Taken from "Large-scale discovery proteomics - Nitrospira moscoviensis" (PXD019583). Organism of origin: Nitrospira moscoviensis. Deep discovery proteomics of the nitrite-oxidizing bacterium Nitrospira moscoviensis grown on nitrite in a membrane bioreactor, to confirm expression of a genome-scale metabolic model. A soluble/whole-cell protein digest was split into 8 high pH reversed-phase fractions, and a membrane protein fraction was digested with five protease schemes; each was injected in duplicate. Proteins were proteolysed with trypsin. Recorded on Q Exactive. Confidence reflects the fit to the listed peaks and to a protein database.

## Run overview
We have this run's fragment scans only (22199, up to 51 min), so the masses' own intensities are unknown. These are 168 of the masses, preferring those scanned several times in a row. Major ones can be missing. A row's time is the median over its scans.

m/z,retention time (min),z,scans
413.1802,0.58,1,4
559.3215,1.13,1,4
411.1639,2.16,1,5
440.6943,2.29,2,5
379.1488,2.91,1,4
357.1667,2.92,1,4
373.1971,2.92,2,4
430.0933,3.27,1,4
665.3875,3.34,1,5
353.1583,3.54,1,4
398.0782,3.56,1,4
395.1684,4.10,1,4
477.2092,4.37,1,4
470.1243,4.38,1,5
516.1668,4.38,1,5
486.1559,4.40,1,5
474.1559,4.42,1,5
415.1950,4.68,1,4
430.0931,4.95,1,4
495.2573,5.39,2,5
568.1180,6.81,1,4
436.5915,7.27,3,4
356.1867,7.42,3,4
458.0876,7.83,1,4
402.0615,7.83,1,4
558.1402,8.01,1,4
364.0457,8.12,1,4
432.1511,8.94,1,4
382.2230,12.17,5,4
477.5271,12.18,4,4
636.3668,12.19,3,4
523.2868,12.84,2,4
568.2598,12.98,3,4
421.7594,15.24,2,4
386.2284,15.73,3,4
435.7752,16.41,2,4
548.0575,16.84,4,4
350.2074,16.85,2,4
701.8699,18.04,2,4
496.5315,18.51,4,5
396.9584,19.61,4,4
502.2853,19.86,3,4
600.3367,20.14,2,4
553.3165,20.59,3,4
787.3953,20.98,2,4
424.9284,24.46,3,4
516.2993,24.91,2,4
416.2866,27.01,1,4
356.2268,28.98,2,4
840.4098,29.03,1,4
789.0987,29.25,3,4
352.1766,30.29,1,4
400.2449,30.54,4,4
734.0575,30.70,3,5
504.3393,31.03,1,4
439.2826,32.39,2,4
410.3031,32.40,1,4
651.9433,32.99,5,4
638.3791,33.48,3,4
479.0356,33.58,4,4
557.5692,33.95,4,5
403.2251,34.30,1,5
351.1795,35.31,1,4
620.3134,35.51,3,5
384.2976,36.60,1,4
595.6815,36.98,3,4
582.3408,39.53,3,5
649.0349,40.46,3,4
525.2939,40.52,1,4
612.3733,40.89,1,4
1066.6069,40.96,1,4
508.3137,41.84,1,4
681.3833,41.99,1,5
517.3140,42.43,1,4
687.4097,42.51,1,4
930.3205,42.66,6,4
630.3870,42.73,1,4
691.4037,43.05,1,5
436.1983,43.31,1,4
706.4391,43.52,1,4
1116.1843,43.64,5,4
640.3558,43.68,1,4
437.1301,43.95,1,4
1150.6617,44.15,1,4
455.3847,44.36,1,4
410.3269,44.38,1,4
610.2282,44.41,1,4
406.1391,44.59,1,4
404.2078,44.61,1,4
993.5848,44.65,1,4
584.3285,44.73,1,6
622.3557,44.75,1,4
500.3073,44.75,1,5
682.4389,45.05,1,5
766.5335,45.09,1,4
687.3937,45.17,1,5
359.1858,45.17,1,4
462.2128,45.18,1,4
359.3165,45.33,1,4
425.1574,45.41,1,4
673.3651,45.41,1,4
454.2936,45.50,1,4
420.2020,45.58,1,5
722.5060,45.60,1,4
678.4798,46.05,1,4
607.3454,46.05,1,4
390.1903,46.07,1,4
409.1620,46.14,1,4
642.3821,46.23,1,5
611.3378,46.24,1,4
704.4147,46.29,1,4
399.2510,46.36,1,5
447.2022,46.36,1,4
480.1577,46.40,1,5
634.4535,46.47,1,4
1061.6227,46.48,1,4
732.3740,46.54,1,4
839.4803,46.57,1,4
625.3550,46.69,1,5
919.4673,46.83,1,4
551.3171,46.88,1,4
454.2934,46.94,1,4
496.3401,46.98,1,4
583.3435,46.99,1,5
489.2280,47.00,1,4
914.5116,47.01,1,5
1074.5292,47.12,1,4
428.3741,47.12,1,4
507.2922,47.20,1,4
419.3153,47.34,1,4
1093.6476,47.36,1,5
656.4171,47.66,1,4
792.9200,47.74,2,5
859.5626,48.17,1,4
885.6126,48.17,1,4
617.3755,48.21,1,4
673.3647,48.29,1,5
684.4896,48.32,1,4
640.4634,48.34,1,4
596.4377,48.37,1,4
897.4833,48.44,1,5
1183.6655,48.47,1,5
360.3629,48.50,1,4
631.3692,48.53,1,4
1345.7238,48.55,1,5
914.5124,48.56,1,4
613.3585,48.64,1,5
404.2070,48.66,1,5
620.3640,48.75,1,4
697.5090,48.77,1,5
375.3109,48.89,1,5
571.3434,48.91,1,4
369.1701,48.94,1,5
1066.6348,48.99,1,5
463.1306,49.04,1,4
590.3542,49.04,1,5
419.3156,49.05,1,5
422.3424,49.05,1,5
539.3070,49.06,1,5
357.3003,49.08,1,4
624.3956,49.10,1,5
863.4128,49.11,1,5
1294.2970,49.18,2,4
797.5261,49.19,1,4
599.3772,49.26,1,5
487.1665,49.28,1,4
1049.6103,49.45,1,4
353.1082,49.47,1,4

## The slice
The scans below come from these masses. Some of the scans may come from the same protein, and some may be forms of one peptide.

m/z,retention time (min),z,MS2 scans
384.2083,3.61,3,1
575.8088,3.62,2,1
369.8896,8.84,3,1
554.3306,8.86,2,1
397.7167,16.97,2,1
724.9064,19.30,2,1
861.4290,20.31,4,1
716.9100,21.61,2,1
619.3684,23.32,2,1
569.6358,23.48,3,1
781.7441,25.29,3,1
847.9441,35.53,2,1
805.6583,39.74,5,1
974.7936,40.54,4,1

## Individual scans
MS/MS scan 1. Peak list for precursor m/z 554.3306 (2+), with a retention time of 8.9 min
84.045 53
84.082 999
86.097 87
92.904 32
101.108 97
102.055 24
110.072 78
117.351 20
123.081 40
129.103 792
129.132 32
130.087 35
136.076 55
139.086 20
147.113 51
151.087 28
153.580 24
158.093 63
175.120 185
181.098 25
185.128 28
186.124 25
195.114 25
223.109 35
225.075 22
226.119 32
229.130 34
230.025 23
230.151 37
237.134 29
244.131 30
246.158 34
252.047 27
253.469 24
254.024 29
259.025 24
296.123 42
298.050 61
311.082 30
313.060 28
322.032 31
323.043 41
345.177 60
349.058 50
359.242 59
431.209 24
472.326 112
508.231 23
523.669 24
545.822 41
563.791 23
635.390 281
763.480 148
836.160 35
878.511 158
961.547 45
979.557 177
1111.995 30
Candidate: KTDKYIIAR
Chance of being right: 99%
Competing matches: -
From: Large ribosomal subunit protein uL2 (rplB, A0A0K2GAK5)
Fragment matches: {"84.082": "immonium K-NH3", "86.097": "immonium L/I", "101.108": "a1", "136.076": "immonium Y", "158.093": "y1-NH3", "175.120": "y1", "229.130": "y2-NH3", "230.151": "b2", "246.158": "y2", "345.177": "b3", "359.242": "y3", "472.326": "y4", "545.822": "prec-NH3²⁺", "635.390": "y5", "763.480": "y6", "878.511": "y7", "961.547": "y8-H2O", "979.557": "y8"}

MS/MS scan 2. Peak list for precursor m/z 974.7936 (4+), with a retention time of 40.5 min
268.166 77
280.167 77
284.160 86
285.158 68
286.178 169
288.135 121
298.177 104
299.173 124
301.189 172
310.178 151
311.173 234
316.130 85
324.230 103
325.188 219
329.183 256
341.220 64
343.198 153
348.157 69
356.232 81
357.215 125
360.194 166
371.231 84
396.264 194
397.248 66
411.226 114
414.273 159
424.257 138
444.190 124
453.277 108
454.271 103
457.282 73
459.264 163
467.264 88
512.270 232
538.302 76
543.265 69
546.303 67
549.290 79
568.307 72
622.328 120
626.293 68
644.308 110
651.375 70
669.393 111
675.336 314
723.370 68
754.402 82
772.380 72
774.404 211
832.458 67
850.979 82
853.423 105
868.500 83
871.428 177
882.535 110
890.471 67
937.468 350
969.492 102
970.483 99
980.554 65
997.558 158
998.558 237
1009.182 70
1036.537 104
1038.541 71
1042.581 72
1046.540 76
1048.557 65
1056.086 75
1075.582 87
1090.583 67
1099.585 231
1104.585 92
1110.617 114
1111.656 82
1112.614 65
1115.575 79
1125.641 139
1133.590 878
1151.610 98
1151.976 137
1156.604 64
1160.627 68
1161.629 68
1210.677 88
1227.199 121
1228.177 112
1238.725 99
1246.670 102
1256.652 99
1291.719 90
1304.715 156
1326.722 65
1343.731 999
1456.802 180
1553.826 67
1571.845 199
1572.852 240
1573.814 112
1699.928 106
Candidate: LATGVGGLTWEQVKPLIESTLKDLPIPVYVYTTYK isolated at M+3
Chance of being right: 95%
Competing matches: LATGVGGLTWEQ[Deamidated]VKPLIESTLKDLPIPVYVYTTYK isolated at M+2 (confidence 5%)
From: Appr-1-p processing enzyme family protein (NITMOv2_0033, A0A0K2G7B8)
Fragment matches for the leading candidate: {"268.166": "b3-H2O", "286.178": "b3", "288.135": "internal-TW", "310.178": "y2", "316.130": "internal-WE", "324.230": "internal-PLI", "325.188": "b4-H2O", "329.183": "internal-ATGV", "343.198": "b4", "356.232": "internal-QVK", "357.215": "internal-LKD", "360.194": "internal-PVY", "411.226": "y3", "424.257": "b5-H2O", "444.190": "internal-WEQ", "459.264": "internal-PVYV", "512.270": "y4", "538.302": "b7-H2O", "622.328": "internal-PVYVY", "651.375": "b8-H2O", "669.393": "b8", "675.336": "y5", "723.370": "internal-PVYVYT", "774.404": "y6", "937.468": "y7", "1036.537": "y8", "1075.582": "y27³⁺", "1115.575": "y9-H2O", "1133.590": "y9", "1161.629": "b32³⁺", "1210.677": "b23-NH3²⁺", "1227.199": "y21²⁺", "1246.670": "y10", "1326.722": "y11-NH3", "1343.731": "y11", "1456.802": "y12", "1553.826": "y13-H2O", "1571.845": "y13", "1572.852": "y13 13C", "1699.928": "y14"}

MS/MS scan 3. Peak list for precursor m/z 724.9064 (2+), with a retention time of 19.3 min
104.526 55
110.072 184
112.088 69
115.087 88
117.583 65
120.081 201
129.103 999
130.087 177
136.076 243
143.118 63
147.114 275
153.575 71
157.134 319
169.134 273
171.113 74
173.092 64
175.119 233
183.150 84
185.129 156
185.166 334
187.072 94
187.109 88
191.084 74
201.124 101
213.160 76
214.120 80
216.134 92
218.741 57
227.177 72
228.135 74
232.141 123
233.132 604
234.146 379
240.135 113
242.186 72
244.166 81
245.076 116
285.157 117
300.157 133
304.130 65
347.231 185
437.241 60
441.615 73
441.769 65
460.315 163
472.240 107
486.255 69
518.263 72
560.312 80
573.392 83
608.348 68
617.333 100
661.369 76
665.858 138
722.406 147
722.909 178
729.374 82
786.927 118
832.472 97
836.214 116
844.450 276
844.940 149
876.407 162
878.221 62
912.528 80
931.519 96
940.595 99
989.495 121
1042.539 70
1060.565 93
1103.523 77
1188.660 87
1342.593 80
Candidate: M[Oxidation]IKEVSGDILLSK
Chance of being right: 99%
Competing matches: -
From: Appr-1-p processing enzyme family protein (NITMOv2_0033, A0A0K2G7B8)
Fragment matches: {"129.103": "y1-H2O", "130.087": "y1-NH3", "147.114": "y1", "216.134": "y2-H2O", "233.132": "a2", "234.146": "y2", "347.231": "y3", "460.315": "y4", "486.255": "b9-H2O²⁺", "518.263": "b4", "573.392": "y5", "608.348": "b11²⁺", "617.333": "b5", "832.472": "y8", "876.407": "b8", "989.495": "b9", "1188.660": "y11"}

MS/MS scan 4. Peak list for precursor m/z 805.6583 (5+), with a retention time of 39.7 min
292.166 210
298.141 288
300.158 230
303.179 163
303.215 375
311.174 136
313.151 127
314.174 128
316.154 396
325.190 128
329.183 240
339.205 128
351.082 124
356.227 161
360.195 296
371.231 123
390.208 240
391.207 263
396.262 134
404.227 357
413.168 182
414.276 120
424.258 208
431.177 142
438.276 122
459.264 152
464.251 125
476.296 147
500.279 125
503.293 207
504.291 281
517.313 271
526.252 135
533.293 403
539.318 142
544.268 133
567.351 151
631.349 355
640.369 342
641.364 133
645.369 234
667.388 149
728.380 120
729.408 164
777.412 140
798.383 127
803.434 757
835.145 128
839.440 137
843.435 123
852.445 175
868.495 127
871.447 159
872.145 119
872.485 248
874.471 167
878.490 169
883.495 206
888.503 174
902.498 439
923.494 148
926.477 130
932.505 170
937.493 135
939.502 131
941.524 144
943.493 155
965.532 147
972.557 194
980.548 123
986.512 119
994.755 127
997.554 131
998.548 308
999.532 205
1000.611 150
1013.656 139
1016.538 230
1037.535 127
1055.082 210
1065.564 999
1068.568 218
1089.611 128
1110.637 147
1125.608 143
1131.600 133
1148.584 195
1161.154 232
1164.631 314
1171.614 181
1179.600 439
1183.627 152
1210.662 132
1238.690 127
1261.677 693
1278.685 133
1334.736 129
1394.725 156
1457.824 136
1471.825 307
Candidate: LATGVGGLTWEQVKPLIESTLKDLPIPVYVYTTYKK isolated at M+3
Chance of being right: 90%
Competing matches: -
From: Appr-1-p processing enzyme family protein (NITMOv2_0033, A0A0K2G7B8)
Fragment matches: {"325.190": "b4-H2O", "329.183": "internal-ATGV", "360.195": "internal-PVY", "424.258": "b5-H2O", "438.276": "y3", "459.264": "internal-PVYV", "533.293": "y8²⁺", "539.318": "y4", "631.349": "y10²⁺", "640.369": "y5", "803.434": "y6", "902.498": "y7", "1065.564": "y8", "1164.631": "y9", "1210.662": "b23-NH3²⁺", "1261.677": "y10", "1471.825": "y12"}

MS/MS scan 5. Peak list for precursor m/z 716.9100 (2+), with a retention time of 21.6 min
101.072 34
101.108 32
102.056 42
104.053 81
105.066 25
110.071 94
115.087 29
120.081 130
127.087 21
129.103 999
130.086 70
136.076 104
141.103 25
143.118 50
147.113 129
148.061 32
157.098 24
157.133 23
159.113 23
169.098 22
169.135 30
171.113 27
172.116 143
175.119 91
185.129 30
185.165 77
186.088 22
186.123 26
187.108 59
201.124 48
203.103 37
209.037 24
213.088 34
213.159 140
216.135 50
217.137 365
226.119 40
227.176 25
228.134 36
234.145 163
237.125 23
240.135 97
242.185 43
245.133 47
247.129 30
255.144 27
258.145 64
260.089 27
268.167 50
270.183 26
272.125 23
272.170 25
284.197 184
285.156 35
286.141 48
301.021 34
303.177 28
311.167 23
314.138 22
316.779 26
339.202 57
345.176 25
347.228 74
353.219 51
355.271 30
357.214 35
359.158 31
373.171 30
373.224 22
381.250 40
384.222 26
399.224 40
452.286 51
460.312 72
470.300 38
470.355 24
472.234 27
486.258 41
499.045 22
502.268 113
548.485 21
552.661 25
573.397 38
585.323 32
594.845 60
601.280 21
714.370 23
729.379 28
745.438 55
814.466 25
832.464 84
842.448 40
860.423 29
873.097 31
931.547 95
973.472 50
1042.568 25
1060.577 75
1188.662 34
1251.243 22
Compared with scan 3, this peptide measures about 15.99 Da lighter. The peaks in common include scan 3's y1, y2, y3, y4, y5, y8 and y11. Moved by the same mass: that scan's b4 to 502.268, b8 to 860.423.
Candidate: MIKEVSGDILLSK
Chance of being right: 99%
Competing matches: -
From: Appr-1-p processing enzyme family protein (NITMOv2_0033, A0A0K2G7B8)
Fragment matches: {"101.108": "immonium K", "102.056": "immonium E", "104.053": "immonium M", "129.103": "y1-H2O", "130.086": "y1-NH3", "147.113": "y1", "216.135": "y2-H2O", "217.137": "a2", "234.145": "y2", "245.133": "b2", "260.089": "internal-SGD", "286.141": "internal-GDI", "339.202": "internal-KEV-H2O", "347.228": "y3", "357.214": "internal-KEV", "359.158": "internal-VSGD", "373.171": "internal-EVSG", "373.224": "b3", "399.224": "internal-GDIL", "460.312": "y4", "470.300": "internal-IKEV", "502.268": "b4", "573.397": "y5", "594.845": "y11²⁺", "745.438": "y7", "814.466": "y8-H2O", "832.464": "y8", "860.423": "b8", "931.547": "y9", "1042.568": "y10-H2O", "1060.577": "y10", "1188.662": "y11"}

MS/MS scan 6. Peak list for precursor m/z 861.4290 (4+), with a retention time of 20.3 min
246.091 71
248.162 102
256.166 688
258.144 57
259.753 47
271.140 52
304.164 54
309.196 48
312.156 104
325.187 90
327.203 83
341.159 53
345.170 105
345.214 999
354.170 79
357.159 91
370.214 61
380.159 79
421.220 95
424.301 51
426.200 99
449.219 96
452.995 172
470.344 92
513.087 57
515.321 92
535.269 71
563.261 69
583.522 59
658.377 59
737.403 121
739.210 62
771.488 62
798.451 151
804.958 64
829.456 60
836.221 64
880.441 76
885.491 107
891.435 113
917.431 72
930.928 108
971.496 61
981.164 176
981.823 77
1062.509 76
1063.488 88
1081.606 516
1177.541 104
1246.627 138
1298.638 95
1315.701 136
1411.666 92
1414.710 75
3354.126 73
Candidate: GVVM[Oxidation]NPVDHPHGGGEGKSGQGNPHPVSPWGLPTK
Chance of being right: 90%
Competing matches: -
From: Large ribosomal subunit protein uL2 (rplB, A0A0K2GAK5)
Fragment matches: {"248.162": "y2", "256.166": "b3", "312.156": "internal-PVD", "327.203": "y3-H2O", "341.159": "internal-PWG", "345.214": "y3", "421.220": "internal-HPVS", "426.200": "internal-NPVD", "449.219": "internal-PVDH", "515.321": "y5", "798.451": "y7", "885.491": "y8", "1062.509": "b10", "1081.606": "y10", "1315.701": "y12"}

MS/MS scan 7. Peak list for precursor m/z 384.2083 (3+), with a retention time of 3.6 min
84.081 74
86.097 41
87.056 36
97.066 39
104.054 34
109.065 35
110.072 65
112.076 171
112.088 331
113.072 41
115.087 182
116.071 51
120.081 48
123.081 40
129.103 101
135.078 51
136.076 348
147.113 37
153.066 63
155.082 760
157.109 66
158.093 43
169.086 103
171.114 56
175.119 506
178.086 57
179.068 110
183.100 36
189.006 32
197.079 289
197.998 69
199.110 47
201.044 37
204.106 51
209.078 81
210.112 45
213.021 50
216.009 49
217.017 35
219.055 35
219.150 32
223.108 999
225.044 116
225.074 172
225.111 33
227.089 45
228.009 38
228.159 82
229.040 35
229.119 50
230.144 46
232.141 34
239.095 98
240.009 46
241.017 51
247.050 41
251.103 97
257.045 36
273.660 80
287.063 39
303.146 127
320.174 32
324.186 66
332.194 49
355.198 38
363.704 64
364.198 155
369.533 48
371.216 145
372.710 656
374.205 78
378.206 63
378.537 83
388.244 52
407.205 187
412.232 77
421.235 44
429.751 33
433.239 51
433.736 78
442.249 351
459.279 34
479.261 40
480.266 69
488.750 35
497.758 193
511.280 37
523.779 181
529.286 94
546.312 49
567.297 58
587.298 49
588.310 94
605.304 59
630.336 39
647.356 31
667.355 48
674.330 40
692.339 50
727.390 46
Candidate: SYRPTSAGRR
Chance of being right: 99%
Competing matches: -
From: Large ribosomal subunit protein uL2 (rplB, A0A0K2GAK5)
Fragment matches: {"112.088": "immonium R-NH3", "136.076": "immonium Y", "157.109": "y1-H2O", "158.093": "y1-NH3", "171.114": "internal-PT-CO", "175.119": "y1", "199.110": "internal-PT", "204.106": "b3²⁺", "223.108": "a2", "230.144": "y4²⁺", "251.103": "b2", "273.660": "y5²⁺", "320.174": "internal-YR", "324.186": "y6²⁺", "355.198": "y9³⁺", "363.704": "y7-H2O²⁺", "364.198": "y7-NH3²⁺", "371.216": "y3-NH3", "372.710": "y7²⁺", "378.206": "prec-H2O³⁺", "378.537": "prec-NH3³⁺", "388.244": "y3", "407.205": "b3", "442.249": "y4-NH3", "459.279": "y4", "488.750": "b9²⁺", "523.779": "y9-NH3²⁺", "529.286": "y5-NH3", "546.312": "y5", "587.298": "b5-H2O", "605.304": "b5", "630.336": "y6-NH3", "647.356": "y6", "674.330": "b6-H2O", "692.339": "b6", "727.390": "y7-NH3"}

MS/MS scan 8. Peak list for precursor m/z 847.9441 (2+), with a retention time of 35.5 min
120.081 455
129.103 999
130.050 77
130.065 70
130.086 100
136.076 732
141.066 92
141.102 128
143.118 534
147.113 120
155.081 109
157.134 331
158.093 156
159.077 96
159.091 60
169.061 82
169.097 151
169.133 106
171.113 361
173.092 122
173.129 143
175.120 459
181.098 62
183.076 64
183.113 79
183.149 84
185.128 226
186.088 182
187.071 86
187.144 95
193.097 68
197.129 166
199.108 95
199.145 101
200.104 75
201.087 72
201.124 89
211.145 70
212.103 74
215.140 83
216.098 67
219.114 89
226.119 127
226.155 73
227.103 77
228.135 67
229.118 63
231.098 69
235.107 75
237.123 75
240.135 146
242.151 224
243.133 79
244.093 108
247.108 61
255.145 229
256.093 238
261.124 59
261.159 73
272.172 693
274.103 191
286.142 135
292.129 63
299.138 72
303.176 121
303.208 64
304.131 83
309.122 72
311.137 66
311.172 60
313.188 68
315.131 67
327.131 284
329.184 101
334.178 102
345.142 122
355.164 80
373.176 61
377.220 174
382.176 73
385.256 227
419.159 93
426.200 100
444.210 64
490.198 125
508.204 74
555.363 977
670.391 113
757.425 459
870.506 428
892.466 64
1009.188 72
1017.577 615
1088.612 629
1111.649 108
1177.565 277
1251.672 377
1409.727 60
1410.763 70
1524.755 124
Candidate: AVDGTYAFLSDGIIPR
Chance of being right: 99%
Competing matches: -
From: Putative Acyl-CoA dehydrogenase (NITMOv2_0068, A0A0K2G6F5)
Fragment matches: {"120.081": "immonium F", "136.076": "immonium Y", "141.066": "internal-GT-H2O", "143.118": "a2", "158.093": "y1-NH3", "159.077": "internal-GT", "171.113": "b2", "173.129": "internal-LS-CO", "175.120": "y1", "183.113": "internal-LS-H2O", "183.149": "internal-IP-CO", "201.124": "internal-LS", "211.145": "internal-IP", "219.114": "internal-AF", "235.107": "internal-YA", "255.145": "y2-NH3", "256.093": "internal-DGT-H2O", "261.159": "internal-FL", "272.172": "y2", "274.103": "internal-DGT", "286.142": "b3", "373.176": "internal-VDGT", "382.176": "internal-YAF", "385.256": "y3", "426.200": "b5-H2O", "444.210": "b5", "555.363": "y5", "670.391": "y6", "757.425": "y7", "870.506": "y8", "1017.577": "y9", "1088.612": "y10", "1251.672": "y11"}

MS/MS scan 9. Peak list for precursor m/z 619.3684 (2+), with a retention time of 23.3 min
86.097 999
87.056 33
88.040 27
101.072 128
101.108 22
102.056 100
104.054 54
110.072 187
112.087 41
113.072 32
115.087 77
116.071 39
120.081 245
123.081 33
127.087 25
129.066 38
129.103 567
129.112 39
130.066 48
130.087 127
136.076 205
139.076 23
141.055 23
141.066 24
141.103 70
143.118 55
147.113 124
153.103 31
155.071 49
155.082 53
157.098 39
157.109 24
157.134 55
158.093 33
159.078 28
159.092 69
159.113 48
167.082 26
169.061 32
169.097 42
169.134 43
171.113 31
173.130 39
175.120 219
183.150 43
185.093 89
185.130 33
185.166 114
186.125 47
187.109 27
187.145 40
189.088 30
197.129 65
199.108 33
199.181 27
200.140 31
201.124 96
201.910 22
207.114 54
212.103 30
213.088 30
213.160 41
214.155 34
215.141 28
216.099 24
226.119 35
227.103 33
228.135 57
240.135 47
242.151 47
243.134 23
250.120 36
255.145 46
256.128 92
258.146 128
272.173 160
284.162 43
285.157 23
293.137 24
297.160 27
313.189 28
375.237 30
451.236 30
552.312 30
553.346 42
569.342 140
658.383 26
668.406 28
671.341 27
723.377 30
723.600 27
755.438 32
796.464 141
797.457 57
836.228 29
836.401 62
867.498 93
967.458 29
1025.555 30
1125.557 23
Candidate: SGLLAGAVPVTPR
Chance of being right: 99%
Competing matches: -
From: Precorrin-2 C(20)-methyltransferase (cobI, A0A0K2GAM2)
Fragment matches: {"86.097": "immonium L/I", "112.087": "immonium R-NH3", "157.109": "y1-H2O", "158.093": "y1-NH3", "175.120": "y1", "228.135": "internal-GAV", "240.135": "b3-H2O", "242.151": "internal-LAG", "255.145": "y2-NH3", "258.146": "b3", "272.173": "y2", "313.189": "internal-LAGA", "552.312": "b7-H2O", "569.342": "y5", "668.406": "y6", "796.464": "y8"}

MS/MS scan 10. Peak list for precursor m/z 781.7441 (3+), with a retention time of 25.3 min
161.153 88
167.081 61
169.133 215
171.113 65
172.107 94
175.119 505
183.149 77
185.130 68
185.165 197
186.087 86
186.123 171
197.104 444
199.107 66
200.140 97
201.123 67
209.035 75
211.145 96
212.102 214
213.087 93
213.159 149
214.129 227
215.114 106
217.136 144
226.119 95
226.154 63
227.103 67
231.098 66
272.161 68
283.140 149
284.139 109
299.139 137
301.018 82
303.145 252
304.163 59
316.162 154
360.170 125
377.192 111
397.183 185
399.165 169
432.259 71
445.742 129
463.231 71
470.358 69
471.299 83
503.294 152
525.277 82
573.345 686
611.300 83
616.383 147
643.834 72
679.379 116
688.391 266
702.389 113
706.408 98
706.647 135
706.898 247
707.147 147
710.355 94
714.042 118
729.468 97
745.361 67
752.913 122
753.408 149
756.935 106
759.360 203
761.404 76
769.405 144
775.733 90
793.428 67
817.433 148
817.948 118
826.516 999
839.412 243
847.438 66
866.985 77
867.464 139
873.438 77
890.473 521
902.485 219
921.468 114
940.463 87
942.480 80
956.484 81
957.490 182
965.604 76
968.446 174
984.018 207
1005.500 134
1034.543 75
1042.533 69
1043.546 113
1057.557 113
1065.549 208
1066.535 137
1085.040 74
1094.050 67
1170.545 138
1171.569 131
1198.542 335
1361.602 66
Candidate: GRYYAVEETEYRPLIAVTGR
Chance of being right: 99%
Competing matches: -
From: Uncharacterized protein (NITMOv2_1019, A0A0K2G909)
Fragment matches: {"171.113": "internal-AV", "175.119": "y1", "183.149": "internal-PL-CO", "185.130": "internal-IA", "197.104": "b2-NH3", "201.123": "internal-VT", "211.145": "internal-PL", "213.087": "internal-ET-H2O", "214.129": "b2", "215.114": "y2-NH3", "231.098": "internal-ET", "272.161": "internal-AVT", "316.162": "y3-NH3", "360.170": "b3-NH3", "377.192": "b3", "432.259": "y4", "503.294": "y5", "573.345": "y10²⁺", "611.300": "b5", "616.383": "y6", "679.379": "y12-H2O²⁺", "688.391": "y12²⁺", "710.355": "b6", "729.468": "y7", "752.913": "y13²⁺", "753.408": "y13²⁺ 13C", "759.360": "b12²⁺", "775.733": "prec-H2O³⁺", "817.433": "y14²⁺", "826.516": "y8", "839.412": "b7", "902.485": "y16²⁺", "956.484": "b16²⁺", "965.604": "y9-NH3", "968.446": "b8", "984.018": "y17²⁺", "1065.549": "y18²⁺", "1085.040": "b19²⁺", "1170.545": "a10", "1198.542": "b10", "1361.602": "b11"}

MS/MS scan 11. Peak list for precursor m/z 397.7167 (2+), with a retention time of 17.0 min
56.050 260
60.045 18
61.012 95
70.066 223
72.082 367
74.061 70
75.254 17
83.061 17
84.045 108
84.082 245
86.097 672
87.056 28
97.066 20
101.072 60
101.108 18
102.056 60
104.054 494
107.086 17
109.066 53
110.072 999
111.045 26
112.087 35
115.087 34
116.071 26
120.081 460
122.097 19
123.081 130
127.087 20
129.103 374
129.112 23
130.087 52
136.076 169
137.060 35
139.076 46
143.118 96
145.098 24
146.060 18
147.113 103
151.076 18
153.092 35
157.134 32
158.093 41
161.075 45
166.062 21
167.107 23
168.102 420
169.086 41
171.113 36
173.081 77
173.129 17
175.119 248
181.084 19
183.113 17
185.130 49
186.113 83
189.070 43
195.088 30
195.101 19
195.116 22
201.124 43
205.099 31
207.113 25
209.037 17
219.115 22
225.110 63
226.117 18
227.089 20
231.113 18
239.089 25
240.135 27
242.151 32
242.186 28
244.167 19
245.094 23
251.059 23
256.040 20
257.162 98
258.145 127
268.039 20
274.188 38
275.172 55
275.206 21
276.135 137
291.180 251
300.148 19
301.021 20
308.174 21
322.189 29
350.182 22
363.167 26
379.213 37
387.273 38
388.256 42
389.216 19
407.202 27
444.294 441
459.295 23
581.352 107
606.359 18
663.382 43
Candidate: MGFALQK
Chance of being right: 99%
Competing matches: -
From: Elongation factor G (fusA, A0A0K2G9I2)
Fragment matches: {"84.045": "immonium Q-NH3", "84.082": "immonium K-NH3", "86.097": "immonium L/I", "101.072": "immonium Q", "101.108": "immonium K", "104.054": "immonium M", "120.081": "immonium F", "129.103": "y1-H2O", "130.087": "y1-NH3", "147.113": "y1", "161.075": "a2", "189.070": "b2", "257.162": "y2-H2O", "258.145": "y2-NH3", "275.172": "y2", "276.135": "internal-GFA", "388.256": "y3", "389.216": "internal-GFAL", "459.295": "y4", "606.359": "y5", "663.382": "y6"}

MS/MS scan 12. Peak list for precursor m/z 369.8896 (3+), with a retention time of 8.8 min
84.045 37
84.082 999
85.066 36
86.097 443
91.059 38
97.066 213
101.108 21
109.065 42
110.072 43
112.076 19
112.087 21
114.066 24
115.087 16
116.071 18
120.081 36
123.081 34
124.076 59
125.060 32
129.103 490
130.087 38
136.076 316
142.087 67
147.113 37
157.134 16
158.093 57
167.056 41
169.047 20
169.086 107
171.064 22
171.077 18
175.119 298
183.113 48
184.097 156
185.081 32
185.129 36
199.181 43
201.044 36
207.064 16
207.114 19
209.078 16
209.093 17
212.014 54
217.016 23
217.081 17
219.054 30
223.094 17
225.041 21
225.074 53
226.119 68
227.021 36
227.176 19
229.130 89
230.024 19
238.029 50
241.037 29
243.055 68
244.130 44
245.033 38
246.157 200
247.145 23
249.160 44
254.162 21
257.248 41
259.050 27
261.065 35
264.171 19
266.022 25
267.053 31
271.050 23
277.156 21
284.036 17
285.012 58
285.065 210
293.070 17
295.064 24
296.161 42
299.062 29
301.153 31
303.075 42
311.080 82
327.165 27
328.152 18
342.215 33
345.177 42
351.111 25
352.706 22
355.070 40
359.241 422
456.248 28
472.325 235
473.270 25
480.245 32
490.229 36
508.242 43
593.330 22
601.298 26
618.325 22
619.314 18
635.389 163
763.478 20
The same neutral mass as scan 1, in a different charge state and at about the same time. Shared peaks include that scan's b3, y1, y2, y3, y4, y5 and y6.
Candidate: KTDKYIIAR
Chance of being right: 98%
Competing matches: -
From: Large ribosomal subunit protein uL2 (rplB, A0A0K2GAK5)
Fragment matches: {"84.082": "immonium K-NH3", "86.097": "immonium L/I", "101.108": "a1", "112.087": "immonium R-NH3", "136.076": "immonium Y", "158.093": "y1-NH3", "175.119": "y1", "229.130": "y2-NH3", "246.157": "y2", "327.165": "b3-H2O", "328.152": "b3-NH3", "342.215": "y3-NH3", "345.177": "b3", "359.241": "y3", "456.248": "b4-NH3", "472.325": "y4", "473.270": "b4", "508.242": "internal-TDKY", "618.325": "b5-H2O", "619.314": "b5-NH3", "635.389": "y5", "763.478": "y6"}

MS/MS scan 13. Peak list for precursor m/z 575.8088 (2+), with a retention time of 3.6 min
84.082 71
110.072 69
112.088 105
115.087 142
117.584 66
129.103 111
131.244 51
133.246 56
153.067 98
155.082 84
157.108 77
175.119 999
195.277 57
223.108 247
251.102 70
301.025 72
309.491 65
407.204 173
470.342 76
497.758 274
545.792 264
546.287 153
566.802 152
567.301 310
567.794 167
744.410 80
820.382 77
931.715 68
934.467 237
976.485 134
Same neutral mass as scan 7, at another charge and at about the same time. The peaks in common include scan 7's b2, b3 and y1.
Candidate: SYRPTSAGRR
Chance of being right: 90%
Competing matches: -
From: Large ribosomal subunit protein uL2 (rplB, A0A0K2GAK5)
Fragment matches: {"112.088": "immonium R-NH3", "157.108": "y1-H2O", "175.119": "y1", "223.108": "a2", "251.102": "b2", "407.204": "b3", "566.802": "prec-H2O²⁺", "567.301": "prec-NH3²⁺", "744.410": "y7", "820.382": "b8", "976.485": "b9"}

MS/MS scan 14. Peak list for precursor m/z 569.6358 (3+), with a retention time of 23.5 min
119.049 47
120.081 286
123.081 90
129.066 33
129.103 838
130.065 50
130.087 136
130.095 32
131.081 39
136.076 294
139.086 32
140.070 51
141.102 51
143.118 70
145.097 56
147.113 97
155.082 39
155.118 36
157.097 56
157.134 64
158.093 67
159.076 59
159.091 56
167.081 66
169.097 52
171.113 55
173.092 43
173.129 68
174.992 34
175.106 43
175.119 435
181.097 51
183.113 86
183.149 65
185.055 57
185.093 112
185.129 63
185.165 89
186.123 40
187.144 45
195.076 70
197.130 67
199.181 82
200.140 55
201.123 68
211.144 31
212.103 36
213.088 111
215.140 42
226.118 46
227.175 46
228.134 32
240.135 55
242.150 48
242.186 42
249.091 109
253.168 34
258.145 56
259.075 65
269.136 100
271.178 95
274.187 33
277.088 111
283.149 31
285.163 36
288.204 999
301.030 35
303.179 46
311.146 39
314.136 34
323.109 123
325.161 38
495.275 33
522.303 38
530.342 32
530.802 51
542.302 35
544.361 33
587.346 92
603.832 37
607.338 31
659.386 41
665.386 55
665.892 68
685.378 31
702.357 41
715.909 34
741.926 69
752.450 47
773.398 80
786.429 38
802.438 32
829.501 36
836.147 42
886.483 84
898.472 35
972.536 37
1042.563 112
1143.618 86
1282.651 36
Candidate: M[Oxidation]ETGVIAGYPLRDIR
Chance of being right: 99%
Competing matches: -
From: Elongation factor G (fusA, A0A0K2G9I2)
Fragment matches: {"136.076": "immonium Y", "158.093": "y1-NH3", "175.119": "y1", "213.088": "b2-CH4SO", "240.135": "internal-TGV-H2O", "242.150": "internal-IAG", "249.091": "a2", "258.145": "internal-TGV", "259.075": "b2-H2O", "271.178": "y2-NH3", "277.088": "b2", "288.204": "y2", "314.136": "b3-CH4SO", "495.275": "y8²⁺", "530.802": "y9²⁺", "542.302": "y4-NH3", "587.346": "y10²⁺", "665.386": "y12²⁺", "665.892": "y12²⁺ 13C", "715.909": "y13²⁺", "752.450": "y6-NH3", "972.536": "y8-NH3", "1042.563": "y9-H2O"}

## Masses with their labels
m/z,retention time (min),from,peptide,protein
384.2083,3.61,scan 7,SYRPTSAGRR,rplB
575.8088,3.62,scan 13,SYRPTSAGRR,rplB
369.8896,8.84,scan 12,KTDKYIIAR,rplB
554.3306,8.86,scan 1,KTDKYIIAR,rplB
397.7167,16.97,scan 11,MGFALQK,fusA
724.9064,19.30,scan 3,M[Oxidation]IKEVSGDILLSK,Appr-1-p processing enzyme family protein (A0A0K2G7B8)
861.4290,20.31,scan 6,GVVM[Oxidation]NPVDHPHGGGEGKSGQGNPHPVSPWGLPTK,rplB
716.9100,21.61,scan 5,MIKEVSGDILLSK,Appr-1-p processing enzyme family protein (A0A0K2G7B8)
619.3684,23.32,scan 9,SGLLAGAVPVTPR,cobI
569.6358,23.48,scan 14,M[Oxidation]ETGVIAGYPLRDIR,fusA
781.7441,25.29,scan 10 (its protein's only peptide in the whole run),GRYYAVEETEYRPLIAVTGR,Uncharacterized protein (A0A0K2G909) (rests on one peptide)
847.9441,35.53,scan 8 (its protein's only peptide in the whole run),AVDGTYAFLSDGIIPR,Putative Acyl-CoA dehydrogenase (A0A0K2G6F5) (rests on one peptide)
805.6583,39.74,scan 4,LATGVGGLTWEQVKPLIESTLKDLPIPVYVYTTYKK isolated at M+3,Appr-1-p processing enzyme family protein (A0A0K2G7B8)
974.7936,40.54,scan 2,LATGVGGLTWEQVKPLIESTLKDLPIPVYVYTTYK isolated at M+3,Appr-1-p processing enzyme family protein (A0A0K2G7B8)

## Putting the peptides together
- Scans 1, 6, 7, 12 and 13: 3 peptides of Large ribosomal subunit protein uL2 (rplB, A0A0K2GAK5). These scans cover residues 5-14, 222-255 and 264-272 of its 280 residues.
- Scans 2, 3, 4 and 5: 3 peptides of Appr-1-p processing enzyme family protein (NITMOv2_0033, A0A0K2G7B8). These scans cover residues 1-13 and 119-154 of its 161 residues.
- Scans 11 and 14: 2 peptides of Elongation factor G (fusA, A0A0K2G9I2). These scans cover residues 423-429 and 549-563 of its 693 residues.